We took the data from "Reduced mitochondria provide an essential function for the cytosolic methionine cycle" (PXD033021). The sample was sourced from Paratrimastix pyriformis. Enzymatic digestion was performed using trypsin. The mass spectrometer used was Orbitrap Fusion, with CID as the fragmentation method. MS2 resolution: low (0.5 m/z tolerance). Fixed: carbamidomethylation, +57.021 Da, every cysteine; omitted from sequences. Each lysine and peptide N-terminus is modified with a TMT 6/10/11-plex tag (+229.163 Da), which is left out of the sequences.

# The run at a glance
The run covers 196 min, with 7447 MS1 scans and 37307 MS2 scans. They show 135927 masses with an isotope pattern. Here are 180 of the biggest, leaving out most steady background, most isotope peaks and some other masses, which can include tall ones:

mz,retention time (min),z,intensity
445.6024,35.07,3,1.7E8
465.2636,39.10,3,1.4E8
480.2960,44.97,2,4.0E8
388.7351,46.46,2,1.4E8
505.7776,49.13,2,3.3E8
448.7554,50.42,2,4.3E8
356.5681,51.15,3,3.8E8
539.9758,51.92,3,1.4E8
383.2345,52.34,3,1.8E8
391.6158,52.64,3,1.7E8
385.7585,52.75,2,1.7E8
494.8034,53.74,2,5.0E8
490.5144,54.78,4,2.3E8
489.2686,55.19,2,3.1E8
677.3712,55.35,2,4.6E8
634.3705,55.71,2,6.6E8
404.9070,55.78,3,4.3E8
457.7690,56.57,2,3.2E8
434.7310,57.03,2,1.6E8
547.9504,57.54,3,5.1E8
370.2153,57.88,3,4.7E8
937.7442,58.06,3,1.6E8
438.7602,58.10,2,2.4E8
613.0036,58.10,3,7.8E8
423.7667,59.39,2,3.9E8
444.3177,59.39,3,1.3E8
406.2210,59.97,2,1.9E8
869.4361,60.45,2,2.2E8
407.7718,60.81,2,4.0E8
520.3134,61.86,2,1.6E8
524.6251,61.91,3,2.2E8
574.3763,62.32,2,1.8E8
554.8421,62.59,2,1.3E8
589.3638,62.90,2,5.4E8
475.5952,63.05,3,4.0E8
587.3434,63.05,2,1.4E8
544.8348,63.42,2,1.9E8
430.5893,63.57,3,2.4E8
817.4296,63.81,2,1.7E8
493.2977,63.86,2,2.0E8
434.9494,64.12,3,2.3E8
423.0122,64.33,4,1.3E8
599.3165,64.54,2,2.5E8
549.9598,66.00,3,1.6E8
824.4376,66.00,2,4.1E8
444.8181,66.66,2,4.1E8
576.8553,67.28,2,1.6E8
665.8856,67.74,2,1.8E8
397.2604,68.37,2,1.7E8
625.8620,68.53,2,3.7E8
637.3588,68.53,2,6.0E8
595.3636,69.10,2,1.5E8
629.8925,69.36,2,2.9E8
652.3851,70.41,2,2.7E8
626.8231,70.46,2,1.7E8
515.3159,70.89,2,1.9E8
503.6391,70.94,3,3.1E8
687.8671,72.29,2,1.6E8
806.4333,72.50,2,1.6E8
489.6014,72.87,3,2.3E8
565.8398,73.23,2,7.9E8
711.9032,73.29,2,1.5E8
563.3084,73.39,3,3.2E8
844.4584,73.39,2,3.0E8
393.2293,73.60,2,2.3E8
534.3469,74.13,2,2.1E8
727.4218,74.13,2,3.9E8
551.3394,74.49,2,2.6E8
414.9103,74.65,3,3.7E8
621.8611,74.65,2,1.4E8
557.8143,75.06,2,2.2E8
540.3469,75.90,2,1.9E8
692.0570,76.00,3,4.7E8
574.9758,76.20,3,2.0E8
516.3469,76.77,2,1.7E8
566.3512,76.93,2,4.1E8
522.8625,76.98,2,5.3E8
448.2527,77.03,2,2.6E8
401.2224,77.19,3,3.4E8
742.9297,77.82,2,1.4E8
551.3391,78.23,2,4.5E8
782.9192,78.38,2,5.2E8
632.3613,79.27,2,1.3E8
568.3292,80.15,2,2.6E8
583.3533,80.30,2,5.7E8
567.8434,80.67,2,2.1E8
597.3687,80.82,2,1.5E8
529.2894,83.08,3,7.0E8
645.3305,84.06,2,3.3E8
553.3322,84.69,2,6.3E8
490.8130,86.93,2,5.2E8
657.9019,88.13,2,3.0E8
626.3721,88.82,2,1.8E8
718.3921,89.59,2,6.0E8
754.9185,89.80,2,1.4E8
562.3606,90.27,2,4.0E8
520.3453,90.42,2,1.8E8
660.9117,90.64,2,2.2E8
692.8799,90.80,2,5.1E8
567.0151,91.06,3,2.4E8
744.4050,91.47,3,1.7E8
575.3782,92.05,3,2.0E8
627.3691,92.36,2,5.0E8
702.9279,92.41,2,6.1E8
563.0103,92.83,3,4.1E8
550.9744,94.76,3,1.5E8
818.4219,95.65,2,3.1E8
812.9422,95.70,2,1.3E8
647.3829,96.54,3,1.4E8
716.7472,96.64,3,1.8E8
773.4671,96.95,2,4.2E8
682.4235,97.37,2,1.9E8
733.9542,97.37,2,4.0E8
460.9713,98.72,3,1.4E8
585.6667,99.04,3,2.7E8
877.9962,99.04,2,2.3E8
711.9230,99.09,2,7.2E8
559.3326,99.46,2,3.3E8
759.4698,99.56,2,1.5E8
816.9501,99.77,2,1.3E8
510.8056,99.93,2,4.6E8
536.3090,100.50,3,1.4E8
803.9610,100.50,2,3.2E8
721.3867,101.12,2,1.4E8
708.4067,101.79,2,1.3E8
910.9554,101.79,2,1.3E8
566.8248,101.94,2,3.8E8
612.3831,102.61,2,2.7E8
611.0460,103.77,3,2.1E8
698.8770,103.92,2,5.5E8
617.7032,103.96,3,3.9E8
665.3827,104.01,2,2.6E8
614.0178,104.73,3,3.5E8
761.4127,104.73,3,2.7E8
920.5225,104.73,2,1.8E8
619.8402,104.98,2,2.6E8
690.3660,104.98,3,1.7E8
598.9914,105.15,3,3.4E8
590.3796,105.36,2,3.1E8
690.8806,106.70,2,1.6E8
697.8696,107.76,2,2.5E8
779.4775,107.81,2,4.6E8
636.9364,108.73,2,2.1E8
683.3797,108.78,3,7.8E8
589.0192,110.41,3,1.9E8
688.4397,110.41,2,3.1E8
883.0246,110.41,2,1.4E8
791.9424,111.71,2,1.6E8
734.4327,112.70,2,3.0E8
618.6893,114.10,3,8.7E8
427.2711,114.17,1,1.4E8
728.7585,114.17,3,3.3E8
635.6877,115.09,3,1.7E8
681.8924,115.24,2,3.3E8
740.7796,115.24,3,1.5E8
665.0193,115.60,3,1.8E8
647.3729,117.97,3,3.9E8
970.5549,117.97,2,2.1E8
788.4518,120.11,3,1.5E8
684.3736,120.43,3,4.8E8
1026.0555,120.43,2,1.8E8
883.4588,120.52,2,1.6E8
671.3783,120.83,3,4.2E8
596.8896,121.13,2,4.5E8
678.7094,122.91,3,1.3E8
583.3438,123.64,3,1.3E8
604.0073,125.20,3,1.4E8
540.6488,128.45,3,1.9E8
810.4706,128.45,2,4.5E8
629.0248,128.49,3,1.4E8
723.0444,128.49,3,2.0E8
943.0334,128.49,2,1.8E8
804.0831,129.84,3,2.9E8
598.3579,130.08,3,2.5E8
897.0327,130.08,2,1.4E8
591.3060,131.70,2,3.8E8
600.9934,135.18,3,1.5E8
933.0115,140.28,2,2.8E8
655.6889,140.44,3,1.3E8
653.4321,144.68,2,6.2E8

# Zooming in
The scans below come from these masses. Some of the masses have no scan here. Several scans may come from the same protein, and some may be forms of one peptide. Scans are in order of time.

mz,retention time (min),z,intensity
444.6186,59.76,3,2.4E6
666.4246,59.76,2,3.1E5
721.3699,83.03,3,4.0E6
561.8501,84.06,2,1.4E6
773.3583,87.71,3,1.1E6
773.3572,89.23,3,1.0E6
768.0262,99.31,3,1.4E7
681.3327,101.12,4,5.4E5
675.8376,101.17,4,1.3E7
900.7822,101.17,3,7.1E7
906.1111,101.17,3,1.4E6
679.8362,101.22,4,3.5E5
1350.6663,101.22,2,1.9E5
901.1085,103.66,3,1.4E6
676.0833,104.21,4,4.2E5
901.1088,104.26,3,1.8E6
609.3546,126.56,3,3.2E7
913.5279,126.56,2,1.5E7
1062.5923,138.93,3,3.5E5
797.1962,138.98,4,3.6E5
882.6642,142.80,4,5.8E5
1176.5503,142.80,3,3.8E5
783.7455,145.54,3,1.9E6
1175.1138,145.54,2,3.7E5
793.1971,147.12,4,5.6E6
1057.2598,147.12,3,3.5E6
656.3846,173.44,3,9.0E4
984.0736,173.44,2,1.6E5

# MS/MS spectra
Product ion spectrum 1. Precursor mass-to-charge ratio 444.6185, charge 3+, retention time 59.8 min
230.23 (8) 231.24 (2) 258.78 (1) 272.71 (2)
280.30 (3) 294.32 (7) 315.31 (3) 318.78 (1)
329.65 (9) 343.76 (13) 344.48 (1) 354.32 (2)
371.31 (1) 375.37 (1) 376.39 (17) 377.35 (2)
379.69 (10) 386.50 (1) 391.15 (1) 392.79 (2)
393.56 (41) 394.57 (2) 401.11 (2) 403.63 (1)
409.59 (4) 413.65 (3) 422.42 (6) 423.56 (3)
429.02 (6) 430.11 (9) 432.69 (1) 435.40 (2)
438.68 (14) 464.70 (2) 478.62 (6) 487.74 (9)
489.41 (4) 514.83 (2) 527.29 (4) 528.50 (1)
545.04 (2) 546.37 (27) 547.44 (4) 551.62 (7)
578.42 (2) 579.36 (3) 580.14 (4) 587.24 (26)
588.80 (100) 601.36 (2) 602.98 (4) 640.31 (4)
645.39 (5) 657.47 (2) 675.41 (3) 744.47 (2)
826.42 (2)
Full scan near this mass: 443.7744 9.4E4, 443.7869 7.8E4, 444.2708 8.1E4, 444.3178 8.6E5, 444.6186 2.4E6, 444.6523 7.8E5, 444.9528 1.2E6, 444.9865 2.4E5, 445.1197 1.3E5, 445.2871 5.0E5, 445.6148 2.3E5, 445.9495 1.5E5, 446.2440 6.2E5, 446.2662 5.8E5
Fragment matches: y1 +K 376.39 | y2 +L 489.41 | y3 +G 546.37 | y4 +E 675.41 | b4 657.47 | b5++ +E 393.56 | b6++ +G 422.42 | parent-H2O+++ 438.68 | y1 iso1 377.35 | y3 iso1 547.44
Proposed peptides:
* RGTLEGLK (prob. 0.99)
From: ornithine carbamoyltransferase (PAPYR_1385, A0ABQ8UXT3)

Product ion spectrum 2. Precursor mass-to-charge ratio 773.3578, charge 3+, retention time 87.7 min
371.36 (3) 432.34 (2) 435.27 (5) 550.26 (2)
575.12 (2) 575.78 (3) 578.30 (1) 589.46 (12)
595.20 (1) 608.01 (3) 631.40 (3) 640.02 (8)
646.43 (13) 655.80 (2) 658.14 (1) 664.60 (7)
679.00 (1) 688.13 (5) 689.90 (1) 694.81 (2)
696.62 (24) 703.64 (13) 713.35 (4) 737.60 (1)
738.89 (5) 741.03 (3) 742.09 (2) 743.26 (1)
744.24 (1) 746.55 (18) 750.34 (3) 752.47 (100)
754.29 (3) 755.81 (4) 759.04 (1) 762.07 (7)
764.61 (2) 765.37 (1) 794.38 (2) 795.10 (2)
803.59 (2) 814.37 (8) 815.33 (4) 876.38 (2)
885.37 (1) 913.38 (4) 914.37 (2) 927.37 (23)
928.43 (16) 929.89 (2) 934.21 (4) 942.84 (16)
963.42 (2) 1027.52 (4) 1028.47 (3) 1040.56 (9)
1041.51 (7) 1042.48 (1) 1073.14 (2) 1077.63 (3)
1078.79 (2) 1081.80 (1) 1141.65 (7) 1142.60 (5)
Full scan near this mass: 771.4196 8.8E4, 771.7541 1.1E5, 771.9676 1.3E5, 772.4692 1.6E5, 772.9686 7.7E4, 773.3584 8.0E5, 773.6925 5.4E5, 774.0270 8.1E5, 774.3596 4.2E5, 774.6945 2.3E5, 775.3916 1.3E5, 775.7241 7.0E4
Fragment matches: y3 +LM[+15.9949]R 435.27 | y4 +D 550.26 | y5 +Y 713.35 | y6 +T 814.37 | y7 +V 913.38 | y8 +N 1027.52 | y9 +N 1141.65 | y10++ +H 640.02 | y11++ +L 696.62 | b6 927.37 | b7 +L 1040.56 | b8++ +H 589.46 | b9++ +N 646.43 | b10++ +N 703.64 | b11++ +V 752.47 | b14++ +TYD 942.84 | y6 iso1 815.33 | y7 iso1 914.37 | b6 iso1 928.43 | y8 iso1 1028.47 | b7 iso1 1041.51 | y9 iso1 1142.60
Proposed peptides:
* MAYCGDLHNNVTYDLM[+15.9949]R (prob. 0.99)
From: ornithine carbamoyltransferase (PAPYR_1385, A0ABQ8UXT3)

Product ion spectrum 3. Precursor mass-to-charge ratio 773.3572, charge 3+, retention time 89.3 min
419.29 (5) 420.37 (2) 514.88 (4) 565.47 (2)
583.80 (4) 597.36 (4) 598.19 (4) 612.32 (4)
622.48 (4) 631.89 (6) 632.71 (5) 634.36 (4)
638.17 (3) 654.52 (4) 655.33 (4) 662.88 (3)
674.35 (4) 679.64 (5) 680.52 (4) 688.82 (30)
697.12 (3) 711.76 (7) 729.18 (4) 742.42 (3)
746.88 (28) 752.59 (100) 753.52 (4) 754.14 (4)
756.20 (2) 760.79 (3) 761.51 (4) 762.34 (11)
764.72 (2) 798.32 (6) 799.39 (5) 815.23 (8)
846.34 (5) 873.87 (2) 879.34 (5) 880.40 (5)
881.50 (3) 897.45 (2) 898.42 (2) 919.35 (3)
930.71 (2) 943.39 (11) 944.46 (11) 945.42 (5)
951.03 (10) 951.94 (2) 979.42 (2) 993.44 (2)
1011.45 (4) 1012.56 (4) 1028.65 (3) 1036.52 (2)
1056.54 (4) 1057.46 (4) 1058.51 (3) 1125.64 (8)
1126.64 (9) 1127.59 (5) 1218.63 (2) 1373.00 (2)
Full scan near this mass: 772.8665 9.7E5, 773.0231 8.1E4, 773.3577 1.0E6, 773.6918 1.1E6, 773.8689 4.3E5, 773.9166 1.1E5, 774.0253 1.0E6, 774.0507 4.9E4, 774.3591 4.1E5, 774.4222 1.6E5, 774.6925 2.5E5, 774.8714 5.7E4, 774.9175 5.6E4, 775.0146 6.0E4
Fragment matches: y3 +LMR 419.29 | y6 +TYD 798.32 | y7 +V 897.45 | y8 +N 1011.45 | y9 +N 1125.64 | y10++ +H 631.89 | y11++ +L 688.82 | b6 943.39 | b7 +L 1056.54 | b8++ +H 597.36 | b9++ +N 654.52
Proposed peptides:
* M[+15.9949]AYCGDLHNNVTYDLMR (prob. 0.99)
From: ornithine carbamoyltransferase (PAPYR_1385, A0ABQ8UXT3)

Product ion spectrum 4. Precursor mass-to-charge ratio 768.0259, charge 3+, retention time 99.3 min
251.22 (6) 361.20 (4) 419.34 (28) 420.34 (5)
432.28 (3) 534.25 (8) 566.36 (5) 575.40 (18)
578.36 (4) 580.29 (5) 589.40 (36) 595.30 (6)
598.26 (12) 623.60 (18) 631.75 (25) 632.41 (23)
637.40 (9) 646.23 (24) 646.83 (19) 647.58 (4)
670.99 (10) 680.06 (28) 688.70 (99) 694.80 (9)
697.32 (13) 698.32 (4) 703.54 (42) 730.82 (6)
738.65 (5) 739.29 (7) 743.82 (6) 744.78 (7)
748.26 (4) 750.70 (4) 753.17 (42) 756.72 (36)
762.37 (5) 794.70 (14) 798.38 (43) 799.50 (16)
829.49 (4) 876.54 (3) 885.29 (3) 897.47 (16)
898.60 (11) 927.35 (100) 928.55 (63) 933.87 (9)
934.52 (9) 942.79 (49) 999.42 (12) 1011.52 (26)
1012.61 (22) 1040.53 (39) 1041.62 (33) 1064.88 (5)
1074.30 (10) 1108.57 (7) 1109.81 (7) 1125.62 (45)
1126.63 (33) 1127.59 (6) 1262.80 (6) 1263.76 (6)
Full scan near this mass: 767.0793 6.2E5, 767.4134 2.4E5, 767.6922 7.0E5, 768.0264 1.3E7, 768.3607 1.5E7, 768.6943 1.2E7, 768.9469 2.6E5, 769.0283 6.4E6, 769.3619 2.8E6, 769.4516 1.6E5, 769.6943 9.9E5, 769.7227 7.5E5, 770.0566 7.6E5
Compared with scan 3, this peptide measures about 15.99 Da lighter. Recurring here: scan 3's y3, y6, y7, y8, y9, y10++ and y11++. Moved by the same mass, divided by the ion's charge: that scan's b6 to 927.35, b7 to 1040.53, b8++ to 589.40, b9++ to 646.23.
Fragment matches: y3 +LMR 419.34 | y4 +D 534.25 | y5 +Y 697.32 | y6 +T 798.38 | y7 +V 897.47 | y8 +N 1011.52 | y9 +N 1125.62 | y10++ +H 631.75 | y11++ +L 688.70 | b1 +M 361.20 | b2 +A 432.28 | b3 +Y 595.30 | b6 +CGD 927.35 | b7 +L 1040.53 | b8++ +H 589.40 | b9++ +N 646.23 | b10++ +N 703.54 | b11++ +V 753.17 | b14++ +TYD 942.79 | b15++ +L 999.42 | y9-NH3 1108.57 | b8-H2O++ 580.29 | b9-H2O++ 637.40 | b11-H2O++ 743.82 | b10-NH3++ or b10-H2O++ 694.80 | y3 iso1 420.34 | y5 iso1 698.32 | y6 iso1 799.50 | y7 iso1 898.60 | y9 iso1 1126.63
Proposed peptides:
* MAYCGDLHNNVTYDLMR (prob. 0.99)
From: ornithine carbamoyltransferase (PAPYR_1385, A0ABQ8UXT3)

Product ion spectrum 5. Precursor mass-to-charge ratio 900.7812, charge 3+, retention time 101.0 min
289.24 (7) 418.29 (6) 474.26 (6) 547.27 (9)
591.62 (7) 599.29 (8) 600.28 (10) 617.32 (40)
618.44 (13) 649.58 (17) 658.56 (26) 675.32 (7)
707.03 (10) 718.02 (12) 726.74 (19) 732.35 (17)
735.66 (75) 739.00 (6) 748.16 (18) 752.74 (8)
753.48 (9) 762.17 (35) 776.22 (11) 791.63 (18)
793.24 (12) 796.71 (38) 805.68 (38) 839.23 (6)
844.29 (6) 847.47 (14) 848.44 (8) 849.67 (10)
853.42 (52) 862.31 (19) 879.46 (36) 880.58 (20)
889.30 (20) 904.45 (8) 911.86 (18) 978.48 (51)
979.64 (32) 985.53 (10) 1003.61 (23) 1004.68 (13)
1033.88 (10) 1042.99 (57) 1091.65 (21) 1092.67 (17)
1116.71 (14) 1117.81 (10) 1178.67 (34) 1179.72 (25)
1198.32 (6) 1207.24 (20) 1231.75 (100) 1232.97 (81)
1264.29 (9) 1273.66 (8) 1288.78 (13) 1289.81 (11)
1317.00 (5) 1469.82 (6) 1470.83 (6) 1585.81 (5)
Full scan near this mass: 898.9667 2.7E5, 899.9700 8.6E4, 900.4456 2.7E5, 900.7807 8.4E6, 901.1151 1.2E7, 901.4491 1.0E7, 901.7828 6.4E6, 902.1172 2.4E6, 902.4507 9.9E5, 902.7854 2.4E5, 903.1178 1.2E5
Fragment matches: y2 +NR 289.24 | y5 +QAE 617.32 | y6 +D 732.35 | y7 +F 879.46 | y8 +V 978.48 | y9 +I 1091.65 | y10 +S 1178.67 | y11++ +H 658.56 | y12++ +P 707.03 | y13 +G 1469.82 | y13++ 735.66 | y14++ +D 793.24 | y15++ +I 849.67 | b3 +GME 547.27 | b4 +Q 675.32 | b6 +TA 847.47 | b7 +G 904.45 | b8 +V 1003.61 | b9 +I 1116.71 | b10 +D 1231.75 | b11 +G 1288.78 | b13++ +PH 762.17 | b15++ +SI 862.31 | b16++ +V 911.86 | b18++ +FD 1042.99 | y5-H2O 599.29 | y11-H2O++ 649.58 | b14-H2O++ 796.71 | b14++ or y22+++ 805.68 | y5 iso1 618.44 | b6 iso1 848.44 | y7 iso1 880.58 | y8 iso1 979.64 | b8 iso1 1004.68 | y9 iso1 1092.67 | b9 iso1 1117.81 | y10 iso1 1179.72 | b11 iso1 1289.81 | y13 iso1 1470.83
Proposed peptides:
* GMEQTAGVIDGPHSIVFDQAENR (prob. 0.99)
From: ornithine carbamoyltransferase (PAPYR_1385, A0ABQ8UXT3)

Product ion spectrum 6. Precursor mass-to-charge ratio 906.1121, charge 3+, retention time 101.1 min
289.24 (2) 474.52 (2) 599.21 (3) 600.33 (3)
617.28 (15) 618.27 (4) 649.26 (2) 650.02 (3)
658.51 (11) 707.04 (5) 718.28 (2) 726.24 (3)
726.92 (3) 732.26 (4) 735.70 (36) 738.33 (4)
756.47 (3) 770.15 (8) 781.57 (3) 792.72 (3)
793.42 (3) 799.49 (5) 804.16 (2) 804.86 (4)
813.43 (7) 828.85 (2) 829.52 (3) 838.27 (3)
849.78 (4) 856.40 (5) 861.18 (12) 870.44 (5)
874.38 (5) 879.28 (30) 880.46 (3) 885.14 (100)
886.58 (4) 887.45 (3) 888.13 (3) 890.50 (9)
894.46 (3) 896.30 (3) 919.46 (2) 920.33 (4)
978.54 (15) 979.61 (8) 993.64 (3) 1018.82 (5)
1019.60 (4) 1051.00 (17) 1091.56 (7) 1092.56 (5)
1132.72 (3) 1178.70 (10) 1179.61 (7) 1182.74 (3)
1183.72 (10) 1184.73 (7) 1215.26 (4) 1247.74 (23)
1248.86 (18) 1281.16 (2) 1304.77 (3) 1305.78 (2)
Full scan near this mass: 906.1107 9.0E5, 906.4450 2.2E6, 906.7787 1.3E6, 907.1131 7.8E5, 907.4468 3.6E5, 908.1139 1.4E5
Compared with scan 5, this peptide measures about 15.99 Da heavier. Shared peaks include that scan's y6, y7, y8, y9, y10, y11++, y12++ and y13++. Shifted by that mass, divided by the ion's charge: scan 5's b7 to 920.33, b9 to 1132.72, b10 to 1247.74, b11 to 1304.77, b13++ to 770.15.
Fragment matches: y2 +NR 289.24 | y5 +QAE 617.28 | y6 +D 732.26 | y7 +F 879.28 | y8 +V 978.54 | y9 +I 1091.56 | y10 +S 1178.70 | y11++ +H 658.51 | y12++ +P 707.04 | y13++ +G 735.70 | b7 920.33 | b9 +VI 1132.72 | b10 +D 1247.74 | b11 +G 1304.77 | b13++ +PH 770.15 | b14++ +S 813.43 | b18++ 1051.00 | b15-H2O++ 861.18 | y5 iso1 618.27 | y7 iso1 880.46 | y8 iso1 979.61 | y9 iso1 1092.56 | y10 iso1 1179.61 | b10 iso1 1248.86 | b11 iso1 1305.78
Proposed peptides:
* GM[+15.9949]EQTAGVIDGPHSIVFDQAENR (prob. 0.99)
From: ornithine carbamoyltransferase (PAPYR_1385, A0ABQ8UXT3)

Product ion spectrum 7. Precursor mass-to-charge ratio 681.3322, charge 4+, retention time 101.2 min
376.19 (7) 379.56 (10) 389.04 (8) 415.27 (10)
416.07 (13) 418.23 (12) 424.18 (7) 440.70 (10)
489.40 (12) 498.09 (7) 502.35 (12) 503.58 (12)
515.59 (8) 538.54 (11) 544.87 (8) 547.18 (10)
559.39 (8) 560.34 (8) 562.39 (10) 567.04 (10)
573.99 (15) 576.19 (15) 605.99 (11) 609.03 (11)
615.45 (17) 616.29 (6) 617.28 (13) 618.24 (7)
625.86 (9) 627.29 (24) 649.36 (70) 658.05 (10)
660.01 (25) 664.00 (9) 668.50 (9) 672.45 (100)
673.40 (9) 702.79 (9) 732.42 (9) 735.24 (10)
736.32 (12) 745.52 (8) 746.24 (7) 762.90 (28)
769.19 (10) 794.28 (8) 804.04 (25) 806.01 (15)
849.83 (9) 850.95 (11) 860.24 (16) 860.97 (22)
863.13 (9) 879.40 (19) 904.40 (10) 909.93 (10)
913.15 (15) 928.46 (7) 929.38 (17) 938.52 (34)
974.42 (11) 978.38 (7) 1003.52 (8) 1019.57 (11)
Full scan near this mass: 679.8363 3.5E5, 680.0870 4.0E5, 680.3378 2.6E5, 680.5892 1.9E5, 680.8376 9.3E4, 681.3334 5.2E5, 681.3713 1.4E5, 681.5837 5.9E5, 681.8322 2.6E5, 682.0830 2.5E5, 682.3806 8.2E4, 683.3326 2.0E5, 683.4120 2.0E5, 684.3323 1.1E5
Against scan 5, the neutral mass is about 21.98 Da heavier. The peaks in common include scan 5's b7, b8, y5, y6, y7 and y8. Moved by the same mass, divided by the ion's charge: scan 5's y14++ to 804.04.
Fragment matches: y5 617.28 | y6 +D 732.42 | y7 +F 879.40 | y8 +V 978.38 | y14++ 804.04 | y16++ +VI 909.93 | y17++ +G 938.52 | b6++ 424.18 | b7 +G 904.40 | b8 +V 1003.52 | y3 or b2 418.23 | y11-H2O++ or y18+++ 649.36 | y5 iso1 618.24
Proposed peptides:
* GMEQTAGVIDGPHSIVFDQAENR, carrying a sodium ion in place of a proton (+21.982 Da) at an undetermined site (prob. 0.90)
From: ornithine carbamoyltransferase (PAPYR_1385, A0ABQ8UXT3)

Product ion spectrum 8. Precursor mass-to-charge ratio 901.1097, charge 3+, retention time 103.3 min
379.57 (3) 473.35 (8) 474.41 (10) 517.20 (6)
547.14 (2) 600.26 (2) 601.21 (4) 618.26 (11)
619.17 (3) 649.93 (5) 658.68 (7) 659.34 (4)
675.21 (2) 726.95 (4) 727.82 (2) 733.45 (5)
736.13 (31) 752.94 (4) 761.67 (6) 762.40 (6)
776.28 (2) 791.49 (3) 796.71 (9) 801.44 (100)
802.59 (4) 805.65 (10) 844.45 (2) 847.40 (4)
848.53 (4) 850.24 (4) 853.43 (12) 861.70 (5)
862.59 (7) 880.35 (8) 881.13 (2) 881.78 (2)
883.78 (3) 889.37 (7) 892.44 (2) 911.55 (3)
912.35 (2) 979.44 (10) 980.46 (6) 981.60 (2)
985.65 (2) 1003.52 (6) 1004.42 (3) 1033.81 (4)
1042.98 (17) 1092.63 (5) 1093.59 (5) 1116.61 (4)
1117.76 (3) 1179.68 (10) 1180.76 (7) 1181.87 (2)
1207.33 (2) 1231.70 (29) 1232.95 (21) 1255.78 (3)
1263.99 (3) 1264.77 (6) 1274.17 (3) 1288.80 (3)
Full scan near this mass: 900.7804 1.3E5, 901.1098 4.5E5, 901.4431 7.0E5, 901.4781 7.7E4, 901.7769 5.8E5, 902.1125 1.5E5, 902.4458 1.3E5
Against scan 5, this peptide measures about 0.99 Da heavier. The peaks in common include that scan's b3, b6, b8, b9, b10, b16++, b18++ and y13++.
Fragment matches: y5 618.26 | y6 +D 733.45 | y7 +F 880.35 | y8 +V 979.44 | y9 +I 1092.63 | y10 +S 1179.68 | y13++ +GPH 736.13 | b3 +GME 547.14 | b6 +QTA 847.40 | b8 +GV 1003.52 | b9 +I 1116.61 | b10 +D 1231.70 | b14++ 805.65 | b16++ +IV 911.55 | b18++ +FD 1042.98 | b14-H2O++ or b14-NH3++ 796.71 | b15-NH3++ or b15-H2O++ 853.43 | y5 iso1 619.17 | y8 iso1 980.46 | b8 iso1 1004.42 | b9 iso1 1117.76 | y10 iso1 1180.76
Proposed peptides:
* GMEQTAGVIDGPHSIVFDQAEN[+0.9840]R (prob. 0.60)
* GMEQTAGVIDGPHSIVFDQ[+0.9840]AENR (prob. 0.35)
The fragments leave the site open.
From: ornithine carbamoyltransferase (PAPYR_1385, A0ABQ8UXT3)

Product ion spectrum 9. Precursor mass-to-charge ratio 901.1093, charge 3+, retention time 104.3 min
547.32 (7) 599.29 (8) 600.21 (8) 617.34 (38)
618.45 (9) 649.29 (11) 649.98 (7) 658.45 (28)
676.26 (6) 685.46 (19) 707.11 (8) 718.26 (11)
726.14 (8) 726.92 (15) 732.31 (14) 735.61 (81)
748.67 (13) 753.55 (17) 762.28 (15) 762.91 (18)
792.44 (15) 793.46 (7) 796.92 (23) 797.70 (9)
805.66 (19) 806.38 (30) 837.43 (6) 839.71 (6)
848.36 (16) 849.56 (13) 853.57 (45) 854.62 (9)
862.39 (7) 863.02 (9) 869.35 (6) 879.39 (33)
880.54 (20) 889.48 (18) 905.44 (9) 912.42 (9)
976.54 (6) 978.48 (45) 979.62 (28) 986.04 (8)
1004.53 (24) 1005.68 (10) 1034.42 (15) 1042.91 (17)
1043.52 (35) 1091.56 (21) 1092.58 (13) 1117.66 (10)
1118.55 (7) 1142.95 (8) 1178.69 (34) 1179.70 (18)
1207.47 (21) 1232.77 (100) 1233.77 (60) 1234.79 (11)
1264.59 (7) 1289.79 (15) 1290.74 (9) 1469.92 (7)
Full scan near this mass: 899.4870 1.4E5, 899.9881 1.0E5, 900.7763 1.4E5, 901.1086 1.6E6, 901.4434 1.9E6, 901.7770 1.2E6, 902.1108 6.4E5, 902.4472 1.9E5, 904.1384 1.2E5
Relative to scan 5, the neutral mass is about 0.98 Da heavier. Shared peaks include that scan's y7, y8, y9, y10, y11++, y12++, y13 and y13++.
Fragment matches: y5 617.34 | y6 +D 732.31 | y7 +F 879.39 | y8 +V 978.48 | y9 +I 1091.56 | y10 +S 1178.69 | y11++ +H 658.45 | y12++ +P 707.11 | y13 +G 1469.92 | y13++ 735.61 | b3 +GME 547.32 | b4 +Q[+0.9840] 676.26 | b6 +TA 848.36 | b7 +G 905.44 | b8 +V 1004.53 | b9 +I 1117.66 | b10 +D 1232.77 | b11 +G 1289.79 | b18++ 1042.91 | b22++ 1264.59 | y5-H2O 599.29 | y11-H2O++ 649.29 | b13-H2O++ 753.55 | b14-H2O++ 796.92 | b15-H2O++ 853.57 | b13++ or y21+++ 762.28 | y5 iso1 618.45 | y7 iso1 880.54 | y8 iso1 979.62 | b8 iso1 1005.68 | y9 iso1 1092.58 | b9 iso1 1118.55 | y10 iso1 1179.70 | b10 iso1 1233.77 | b11 iso1 1290.74
Proposed peptides:
* GMEQ[+0.9840]TAGVIDGPHSIVFDQAENR (prob. 0.98)
From: ornithine carbamoyltransferase (PAPYR_1385, A0ABQ8UXT3)

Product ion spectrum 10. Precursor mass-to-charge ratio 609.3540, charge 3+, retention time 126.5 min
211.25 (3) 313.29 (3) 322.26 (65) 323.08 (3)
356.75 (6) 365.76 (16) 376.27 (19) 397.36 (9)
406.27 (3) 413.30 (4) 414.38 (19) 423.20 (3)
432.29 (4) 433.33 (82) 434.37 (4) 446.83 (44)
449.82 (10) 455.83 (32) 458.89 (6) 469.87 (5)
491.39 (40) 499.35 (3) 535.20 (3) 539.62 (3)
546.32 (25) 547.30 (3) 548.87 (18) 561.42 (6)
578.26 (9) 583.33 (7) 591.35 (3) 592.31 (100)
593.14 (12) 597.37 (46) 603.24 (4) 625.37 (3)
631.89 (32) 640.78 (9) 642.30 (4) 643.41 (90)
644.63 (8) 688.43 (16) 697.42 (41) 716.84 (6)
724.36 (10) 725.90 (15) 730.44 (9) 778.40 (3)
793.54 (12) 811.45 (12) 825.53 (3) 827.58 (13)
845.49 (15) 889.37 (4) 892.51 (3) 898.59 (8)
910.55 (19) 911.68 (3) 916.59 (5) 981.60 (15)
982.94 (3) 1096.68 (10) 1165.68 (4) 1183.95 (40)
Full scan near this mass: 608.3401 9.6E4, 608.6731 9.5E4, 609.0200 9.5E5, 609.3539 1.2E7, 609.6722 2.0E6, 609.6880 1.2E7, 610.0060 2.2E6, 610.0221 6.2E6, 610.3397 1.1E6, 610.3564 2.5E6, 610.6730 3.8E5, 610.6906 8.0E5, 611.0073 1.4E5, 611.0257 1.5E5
Fragment matches: y1 +K 376.27 | y2 +G 433.33 | y3 +L 546.32 | y4 +P 643.41 | y4++ 322.26 | y5 +S 730.44 | y5++ 365.76 | y6 +D 845.49 | y6++ 423.20 | y7 +A 916.59 | y7++ 458.89 | b3 +AIF 561.42 | b4 +Y 724.36 | b5 +S 811.45 | b6 +V 910.55 | b6++ 455.83 | b7 +A 981.60 | b7++ 491.39 | b8 +D 1096.68 | b8++ 548.87 | b9++ +S 592.31 | b10++ +P 640.78 | b11++ +L 697.42 | b12++ +G 725.90 | y7-H2O++ 449.82 | y8-H2O++ 499.35 | b5-H2O 793.54 | b6-H2O 892.51 | b6-H2O++ 446.83 | b9-H2O 1165.68 | b9-H2O++ 583.33 | b10-H2O++ 631.89 | b11-H2O++ 688.43 | b2 or y6-H2O++ 414.38 | y2 iso1 434.37 | y3 iso1 547.30 | b6 iso1 911.68
Proposed peptides:
* AIFYSVADSPLGK (prob. 0.99)
From: ornithine carbamoyltransferase (PAPYR_1385, A0ABQ8UXT3)

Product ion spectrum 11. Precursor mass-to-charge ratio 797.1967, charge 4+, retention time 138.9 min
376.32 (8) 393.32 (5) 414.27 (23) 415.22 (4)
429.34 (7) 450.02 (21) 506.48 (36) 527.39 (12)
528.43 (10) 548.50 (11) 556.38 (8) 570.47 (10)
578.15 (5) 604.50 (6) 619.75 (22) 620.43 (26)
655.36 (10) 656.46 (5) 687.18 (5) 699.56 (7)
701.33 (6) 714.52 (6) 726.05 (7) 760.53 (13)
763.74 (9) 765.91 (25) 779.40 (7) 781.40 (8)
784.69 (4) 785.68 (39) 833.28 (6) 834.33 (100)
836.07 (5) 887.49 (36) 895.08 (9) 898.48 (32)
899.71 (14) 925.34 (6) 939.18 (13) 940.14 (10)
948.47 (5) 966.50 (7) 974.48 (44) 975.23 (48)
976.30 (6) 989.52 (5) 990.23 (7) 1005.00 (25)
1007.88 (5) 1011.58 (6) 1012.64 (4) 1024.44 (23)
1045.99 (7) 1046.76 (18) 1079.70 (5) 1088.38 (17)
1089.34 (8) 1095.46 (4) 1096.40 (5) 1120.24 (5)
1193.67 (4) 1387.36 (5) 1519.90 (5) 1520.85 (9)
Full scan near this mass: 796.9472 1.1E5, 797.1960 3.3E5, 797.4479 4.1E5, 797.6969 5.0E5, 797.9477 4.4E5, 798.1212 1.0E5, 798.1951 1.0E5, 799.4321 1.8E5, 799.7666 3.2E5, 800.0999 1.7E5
Fragment matches: y4 414.27 | y5 +L 527.39 | y8 +M[+15.9949]NC 948.47 | y9 +F 1095.46 | y9++ 548.50 | y13 1519.90 | y13++ 760.53 | y14++ +K 939.18 | y15++ +A 974.48 | y16++ +V 1024.44 | y17++ +Q 1088.38 | y18+++ +L 763.74 | b4 714.52 | b5 +A 785.68 | b6 +L 898.48 | b6++ 450.02 | b7 +L 1011.58 | b7++ 506.48 | b8++ +Q 570.47 | b10++ +VA 655.36 | b11++ +K 834.33 | y4 iso1 415.22 | b7 iso1 1012.64
Proposed peptides:
* QINEALLQVAKPDVIFM[+15.9949]NCLPAAR (prob. 0.99)
From: ornithine carbamoyltransferase (PAPYR_1385, A0ABQ8UXT3)

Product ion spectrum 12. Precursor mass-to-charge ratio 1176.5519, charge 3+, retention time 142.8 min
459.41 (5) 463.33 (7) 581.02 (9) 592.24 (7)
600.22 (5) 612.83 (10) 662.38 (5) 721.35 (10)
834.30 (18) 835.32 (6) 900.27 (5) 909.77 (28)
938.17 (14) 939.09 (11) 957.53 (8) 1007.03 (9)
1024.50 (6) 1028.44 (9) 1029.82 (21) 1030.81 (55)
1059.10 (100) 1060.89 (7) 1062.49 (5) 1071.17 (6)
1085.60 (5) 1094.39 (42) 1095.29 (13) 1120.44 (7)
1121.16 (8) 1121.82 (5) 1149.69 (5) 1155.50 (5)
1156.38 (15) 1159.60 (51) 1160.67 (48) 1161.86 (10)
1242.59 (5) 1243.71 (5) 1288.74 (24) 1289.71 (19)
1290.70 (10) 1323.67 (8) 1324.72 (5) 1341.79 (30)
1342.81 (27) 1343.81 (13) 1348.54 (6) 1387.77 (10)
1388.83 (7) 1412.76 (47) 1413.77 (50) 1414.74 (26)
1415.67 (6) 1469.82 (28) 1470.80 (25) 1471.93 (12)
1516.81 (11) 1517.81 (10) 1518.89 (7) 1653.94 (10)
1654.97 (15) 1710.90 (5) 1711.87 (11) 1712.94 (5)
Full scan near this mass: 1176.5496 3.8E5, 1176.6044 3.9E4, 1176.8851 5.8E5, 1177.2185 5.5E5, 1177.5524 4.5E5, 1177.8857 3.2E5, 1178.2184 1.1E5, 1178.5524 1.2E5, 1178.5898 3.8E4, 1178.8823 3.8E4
Fragment matches: y3 +CQR 463.33 | y4 +E 592.24 | y5 +E 721.35 | y9 1159.60 | y10 +E 1288.74 | y11 +V 1387.77 | y12 +E 1516.81 | y15++ +PGF 909.77 | y16++ +G 938.17 | y20++ 1094.39 | b3 +SAA 459.41 | b8 1024.50 | b9 +M 1155.50 | b10 +S 1242.59 | b11 +V 1341.79 | b12 +A 1412.76 | b13 +G 1469.82 | b15 +PS 1653.94 | b16 +G 1710.90 | b20++ 1071.17 | b11-H2O 1323.67 | y10 iso1 1289.71 | b11-H2O iso1 1324.72 | b11 iso1 1342.81 | y11 iso1 1388.83 | b12 iso1 1413.77 | b13 iso1 1470.80 | y12 iso1 1517.81
Proposed peptides:
* SAAVM[+15.9949]GFDMSVAGPSGPGFEVEPEVLEECQR (prob. 0.90)
* SAAVMGFDM[+15.9949]SVAGPSGPGFEVEPEVLEECQR (prob. 0.10)
The fragments leave the site open.
From: ornithine carbamoyltransferase (PAPYR_1385, A0ABQ8UXT3)

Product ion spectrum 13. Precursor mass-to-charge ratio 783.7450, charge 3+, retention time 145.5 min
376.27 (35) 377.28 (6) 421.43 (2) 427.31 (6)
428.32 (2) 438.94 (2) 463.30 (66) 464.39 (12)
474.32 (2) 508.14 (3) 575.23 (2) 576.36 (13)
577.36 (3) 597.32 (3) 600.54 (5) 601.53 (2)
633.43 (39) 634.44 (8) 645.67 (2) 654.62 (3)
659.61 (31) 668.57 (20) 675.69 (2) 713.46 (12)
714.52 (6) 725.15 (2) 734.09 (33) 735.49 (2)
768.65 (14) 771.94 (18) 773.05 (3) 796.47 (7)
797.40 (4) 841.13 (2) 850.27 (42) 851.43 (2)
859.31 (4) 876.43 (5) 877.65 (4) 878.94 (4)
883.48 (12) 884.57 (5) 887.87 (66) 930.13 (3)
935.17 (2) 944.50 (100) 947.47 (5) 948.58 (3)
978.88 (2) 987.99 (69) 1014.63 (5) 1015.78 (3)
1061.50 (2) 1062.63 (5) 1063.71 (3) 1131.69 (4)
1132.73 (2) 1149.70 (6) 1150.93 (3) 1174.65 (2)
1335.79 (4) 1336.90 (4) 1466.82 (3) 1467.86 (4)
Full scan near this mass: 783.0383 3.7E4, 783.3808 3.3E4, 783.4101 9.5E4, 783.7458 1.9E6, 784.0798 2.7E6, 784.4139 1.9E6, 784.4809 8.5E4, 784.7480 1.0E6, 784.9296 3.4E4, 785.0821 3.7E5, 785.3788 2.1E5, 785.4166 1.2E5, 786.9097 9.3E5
Fragment matches: y1 +K 376.27 | y2 +S 463.30 | y3 +I 576.36 | y4 +G 633.43 | y5 +Y 796.47 | y6 +S 883.48 | y7 +M 1014.63 | b5 713.46 | b6 +Y 876.43 | b7 +A 947.47 | b8 +D 1062.63 | b9 +S 1149.70 | b10 +W 1335.79 | b10++ 668.57 | b11 +M 1466.82 | b11++ 734.09 | b14++ +SYG 887.87 | b10-H2O++ 659.61 | b12-H2O++ 768.65 | y1 iso1 377.28 | y2 iso1 464.39 | y3 iso1 577.36 | y4 iso1 634.44 | b5 iso1 714.52 | y5 iso1 797.40 | y6 iso1 884.57 | b7 iso1 948.58 | y7 iso1 1015.78 | b8 iso1 1063.71 | b10 iso1 1336.90
Proposed peptides:
* GVDVIYADSWMSYGISK (prob. 0.99)
From: ornithine carbamoyltransferase (PAPYR_1385, A0ABQ8UXT3)

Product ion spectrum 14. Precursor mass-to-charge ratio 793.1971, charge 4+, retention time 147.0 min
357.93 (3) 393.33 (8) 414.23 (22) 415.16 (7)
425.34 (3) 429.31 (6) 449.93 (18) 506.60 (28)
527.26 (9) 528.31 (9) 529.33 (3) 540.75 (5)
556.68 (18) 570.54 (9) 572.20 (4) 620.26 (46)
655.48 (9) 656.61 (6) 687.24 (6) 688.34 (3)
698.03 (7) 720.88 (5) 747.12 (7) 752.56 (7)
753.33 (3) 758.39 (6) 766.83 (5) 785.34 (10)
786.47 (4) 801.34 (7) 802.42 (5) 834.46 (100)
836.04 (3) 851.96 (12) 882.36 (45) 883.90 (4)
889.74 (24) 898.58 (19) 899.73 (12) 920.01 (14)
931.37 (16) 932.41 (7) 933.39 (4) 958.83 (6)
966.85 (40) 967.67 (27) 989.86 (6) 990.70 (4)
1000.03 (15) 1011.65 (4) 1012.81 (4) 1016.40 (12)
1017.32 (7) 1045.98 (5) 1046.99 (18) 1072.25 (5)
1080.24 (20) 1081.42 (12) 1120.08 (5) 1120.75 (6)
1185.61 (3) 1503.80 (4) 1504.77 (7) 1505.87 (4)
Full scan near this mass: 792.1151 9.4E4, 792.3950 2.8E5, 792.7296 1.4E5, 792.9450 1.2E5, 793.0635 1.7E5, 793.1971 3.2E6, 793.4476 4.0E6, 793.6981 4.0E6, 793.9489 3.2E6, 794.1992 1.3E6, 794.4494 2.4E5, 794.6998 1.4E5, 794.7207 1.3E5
Compared with scan 11, the neutral mass is about 16.00 Da lighter. Recurring here: scan 11's b6++, b7, b7++, b8++, b10++, b11++, y4 and y5. Shifted by that mass, divided by the ion's charge: scan 11's y13 to 1503.80, y15++ to 966.85, y16++ to 1016.40, y17++ to 1080.24.
Fragment matches: y4 414.23 | y5 +L 527.26 | y6 +C 687.24 | y7 +N 801.34 | y13 1503.80 | y15++ +AK 966.85 | y16++ +V 1016.40 | y17++ +Q 1080.24 | b5 785.34 | b5++ 393.33 | b6 +L 898.58 | b6++ 449.93 | b7 +L 1011.65 | b7++ 506.60 | b8++ +Q 570.54 | b9++ +V 620.26 | b10++ +A 655.48 | b11++ +K 834.46 | b12++ +P 882.36 | b14++ +DV 989.86 | y14++ or b13-H2O++ 931.37 | y4 iso1 415.16 | b5 iso1 786.47 | y7 iso1 802.42 | b6 iso1 899.73
Proposed peptides:
* QINEALLQVAKPDVIFMNCLPAAR (prob. 0.99)
From: ornithine carbamoyltransferase (PAPYR_1385, A0ABQ8UXT3)

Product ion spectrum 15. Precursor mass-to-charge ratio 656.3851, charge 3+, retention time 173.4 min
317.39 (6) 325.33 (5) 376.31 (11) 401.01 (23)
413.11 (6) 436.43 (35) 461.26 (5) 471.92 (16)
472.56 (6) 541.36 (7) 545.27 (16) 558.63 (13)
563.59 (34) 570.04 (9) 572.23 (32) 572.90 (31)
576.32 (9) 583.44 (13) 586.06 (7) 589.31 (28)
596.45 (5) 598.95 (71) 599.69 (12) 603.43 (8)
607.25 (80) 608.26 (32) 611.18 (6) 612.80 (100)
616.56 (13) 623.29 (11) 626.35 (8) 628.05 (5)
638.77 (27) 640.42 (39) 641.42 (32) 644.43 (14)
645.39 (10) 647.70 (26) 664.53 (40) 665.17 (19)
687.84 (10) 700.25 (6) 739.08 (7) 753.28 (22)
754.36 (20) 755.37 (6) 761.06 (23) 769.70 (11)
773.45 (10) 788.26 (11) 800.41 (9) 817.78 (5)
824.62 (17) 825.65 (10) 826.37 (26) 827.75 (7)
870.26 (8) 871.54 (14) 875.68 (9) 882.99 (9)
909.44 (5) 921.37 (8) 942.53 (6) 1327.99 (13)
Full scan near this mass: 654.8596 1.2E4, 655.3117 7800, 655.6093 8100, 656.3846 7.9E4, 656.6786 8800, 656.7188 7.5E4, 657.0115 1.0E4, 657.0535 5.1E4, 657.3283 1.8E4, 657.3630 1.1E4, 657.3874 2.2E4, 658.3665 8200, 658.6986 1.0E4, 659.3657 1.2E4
Fragment matches: y3 +NAL 317.39 | y6 +PII 640.42 | y7 +I 753.28 | y8 +A 824.62 | b5 800.41 | b6 +A 871.54 | b6++ 436.43 | b7 +A 942.53 | b7++ 471.92 | b9++ +NS 572.23 | b11++ +AI 664.53 | b13++ +PI 769.70 | b14++ +I 826.37 | b15++ +N 882.99 | b3-NH3 541.36 | b9-H2O++ 563.59 | b10-H2O++ 598.95 | b16-H2O++ 909.44 | y8 iso1 825.65
Proposed peptides:
* TVQELAANSAIPIINAL (prob. 0.90)
From: ornithine carbamoyltransferase (PAPYR_1385, A0ABQ8UXT3)

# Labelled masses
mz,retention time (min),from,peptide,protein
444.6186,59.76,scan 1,RGTLEGLK,ornithine carbamoyltransferase (A0ABQ8UXT3)
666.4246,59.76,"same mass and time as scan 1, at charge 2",RGTLEGLK,ornithine carbamoyltransferase (A0ABQ8UXT3)
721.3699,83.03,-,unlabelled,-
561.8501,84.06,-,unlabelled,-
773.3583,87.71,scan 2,MAYCGDLHNNVTYDLM[+15.9949]R,ornithine carbamoyltransferase (A0ABQ8UXT3)
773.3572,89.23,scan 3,M[+15.9949]AYCGDLHNNVTYDLMR,ornithine carbamoyltransferase (A0ABQ8UXT3)
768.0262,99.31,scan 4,MAYCGDLHNNVTYDLMR,ornithine carbamoyltransferase (A0ABQ8UXT3)
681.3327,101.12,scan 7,GMEQTAGVIDGPHSIVFDQAENR with a sodium ion in place of a proton (+21.982 Da); the site is not settled,ornithine carbamoyltransferase (A0ABQ8UXT3)
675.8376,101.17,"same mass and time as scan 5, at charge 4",GMEQTAGVIDGPHSIVFDQAENR,ornithine carbamoyltransferase (A0ABQ8UXT3)
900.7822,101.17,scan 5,GMEQTAGVIDGPHSIVFDQAENR,ornithine carbamoyltransferase (A0ABQ8UXT3)
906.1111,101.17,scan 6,GM[+15.9949]EQTAGVIDGPHSIVFDQAENR,ornithine carbamoyltransferase (A0ABQ8UXT3)
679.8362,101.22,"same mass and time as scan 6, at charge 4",GM[+15.9949]EQTAGVIDGPHSIVFDQAENR,ornithine carbamoyltransferase (A0ABQ8UXT3)
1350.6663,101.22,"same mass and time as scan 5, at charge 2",GMEQTAGVIDGPHSIVFDQAENR,ornithine carbamoyltransferase (A0ABQ8UXT3)
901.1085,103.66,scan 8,GMEQTAGVIDGPHSIVFDQAEN[+0.9840]R (site uncertain),ornithine carbamoyltransferase (A0ABQ8UXT3)
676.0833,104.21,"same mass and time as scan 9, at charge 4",GMEQ[+0.9840]TAGVIDGPHSIVFDQAENR,ornithine carbamoyltransferase (A0ABQ8UXT3)
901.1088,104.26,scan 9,GMEQ[+0.9840]TAGVIDGPHSIVFDQAENR,ornithine carbamoyltransferase (A0ABQ8UXT3)
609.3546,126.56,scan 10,AIFYSVADSPLGK,ornithine carbamoyltransferase (A0ABQ8UXT3)
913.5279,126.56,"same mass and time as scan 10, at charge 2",AIFYSVADSPLGK,ornithine carbamoyltransferase (A0ABQ8UXT3)
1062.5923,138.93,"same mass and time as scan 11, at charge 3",QINEALLQVAKPDVIFM[+15.9949]NCLPAAR,ornithine carbamoyltransferase (A0ABQ8UXT3)
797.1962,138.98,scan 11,QINEALLQVAKPDVIFM[+15.9949]NCLPAAR,ornithine carbamoyltransferase (A0ABQ8UXT3)
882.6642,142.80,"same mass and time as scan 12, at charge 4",SAAVM[+15.9949]GFDMSVAGPSGPGFEVEPEVLEECQR (site uncertain),ornithine carbamoyltransferase (A0ABQ8UXT3)
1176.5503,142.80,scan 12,SAAVM[+15.9949]GFDMSVAGPSGPGFEVEPEVLEECQR (site uncertain),ornithine carbamoyltransferase (A0ABQ8UXT3)
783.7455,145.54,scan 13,GVDVIYADSWMSYGISK,ornithine carbamoyltransferase (A0ABQ8UXT3)
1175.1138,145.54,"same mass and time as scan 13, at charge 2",GVDVIYADSWMSYGISK,ornithine carbamoyltransferase (A0ABQ8UXT3)
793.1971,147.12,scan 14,QINEALLQVAKPDVIFMNCLPAAR,ornithine carbamoyltransferase (A0ABQ8UXT3)
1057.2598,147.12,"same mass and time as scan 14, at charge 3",QINEALLQVAKPDVIFMNCLPAAR,ornithine carbamoyltransferase (A0ABQ8UXT3)
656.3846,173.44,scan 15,TVQELAANSAIPIINAL,ornithine carbamoyltransferase (A0ABQ8UXT3)
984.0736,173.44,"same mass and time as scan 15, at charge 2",TVQELAANSAIPIINAL,ornithine carbamoyltransferase (A0ABQ8UXT3)

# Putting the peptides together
- Scans 1, 2, 3, 4, 5, 6, 7, 8, 9, 10, 11, 12, 13, 14 and 15: 8 peptides of ornithine carbamoyltransferase (PAPYR_1385, A0ABQ8UXT3). These scans cover residues 68-80, 107-123, 143-198, 219-235 and 249-295 of its 313 residues.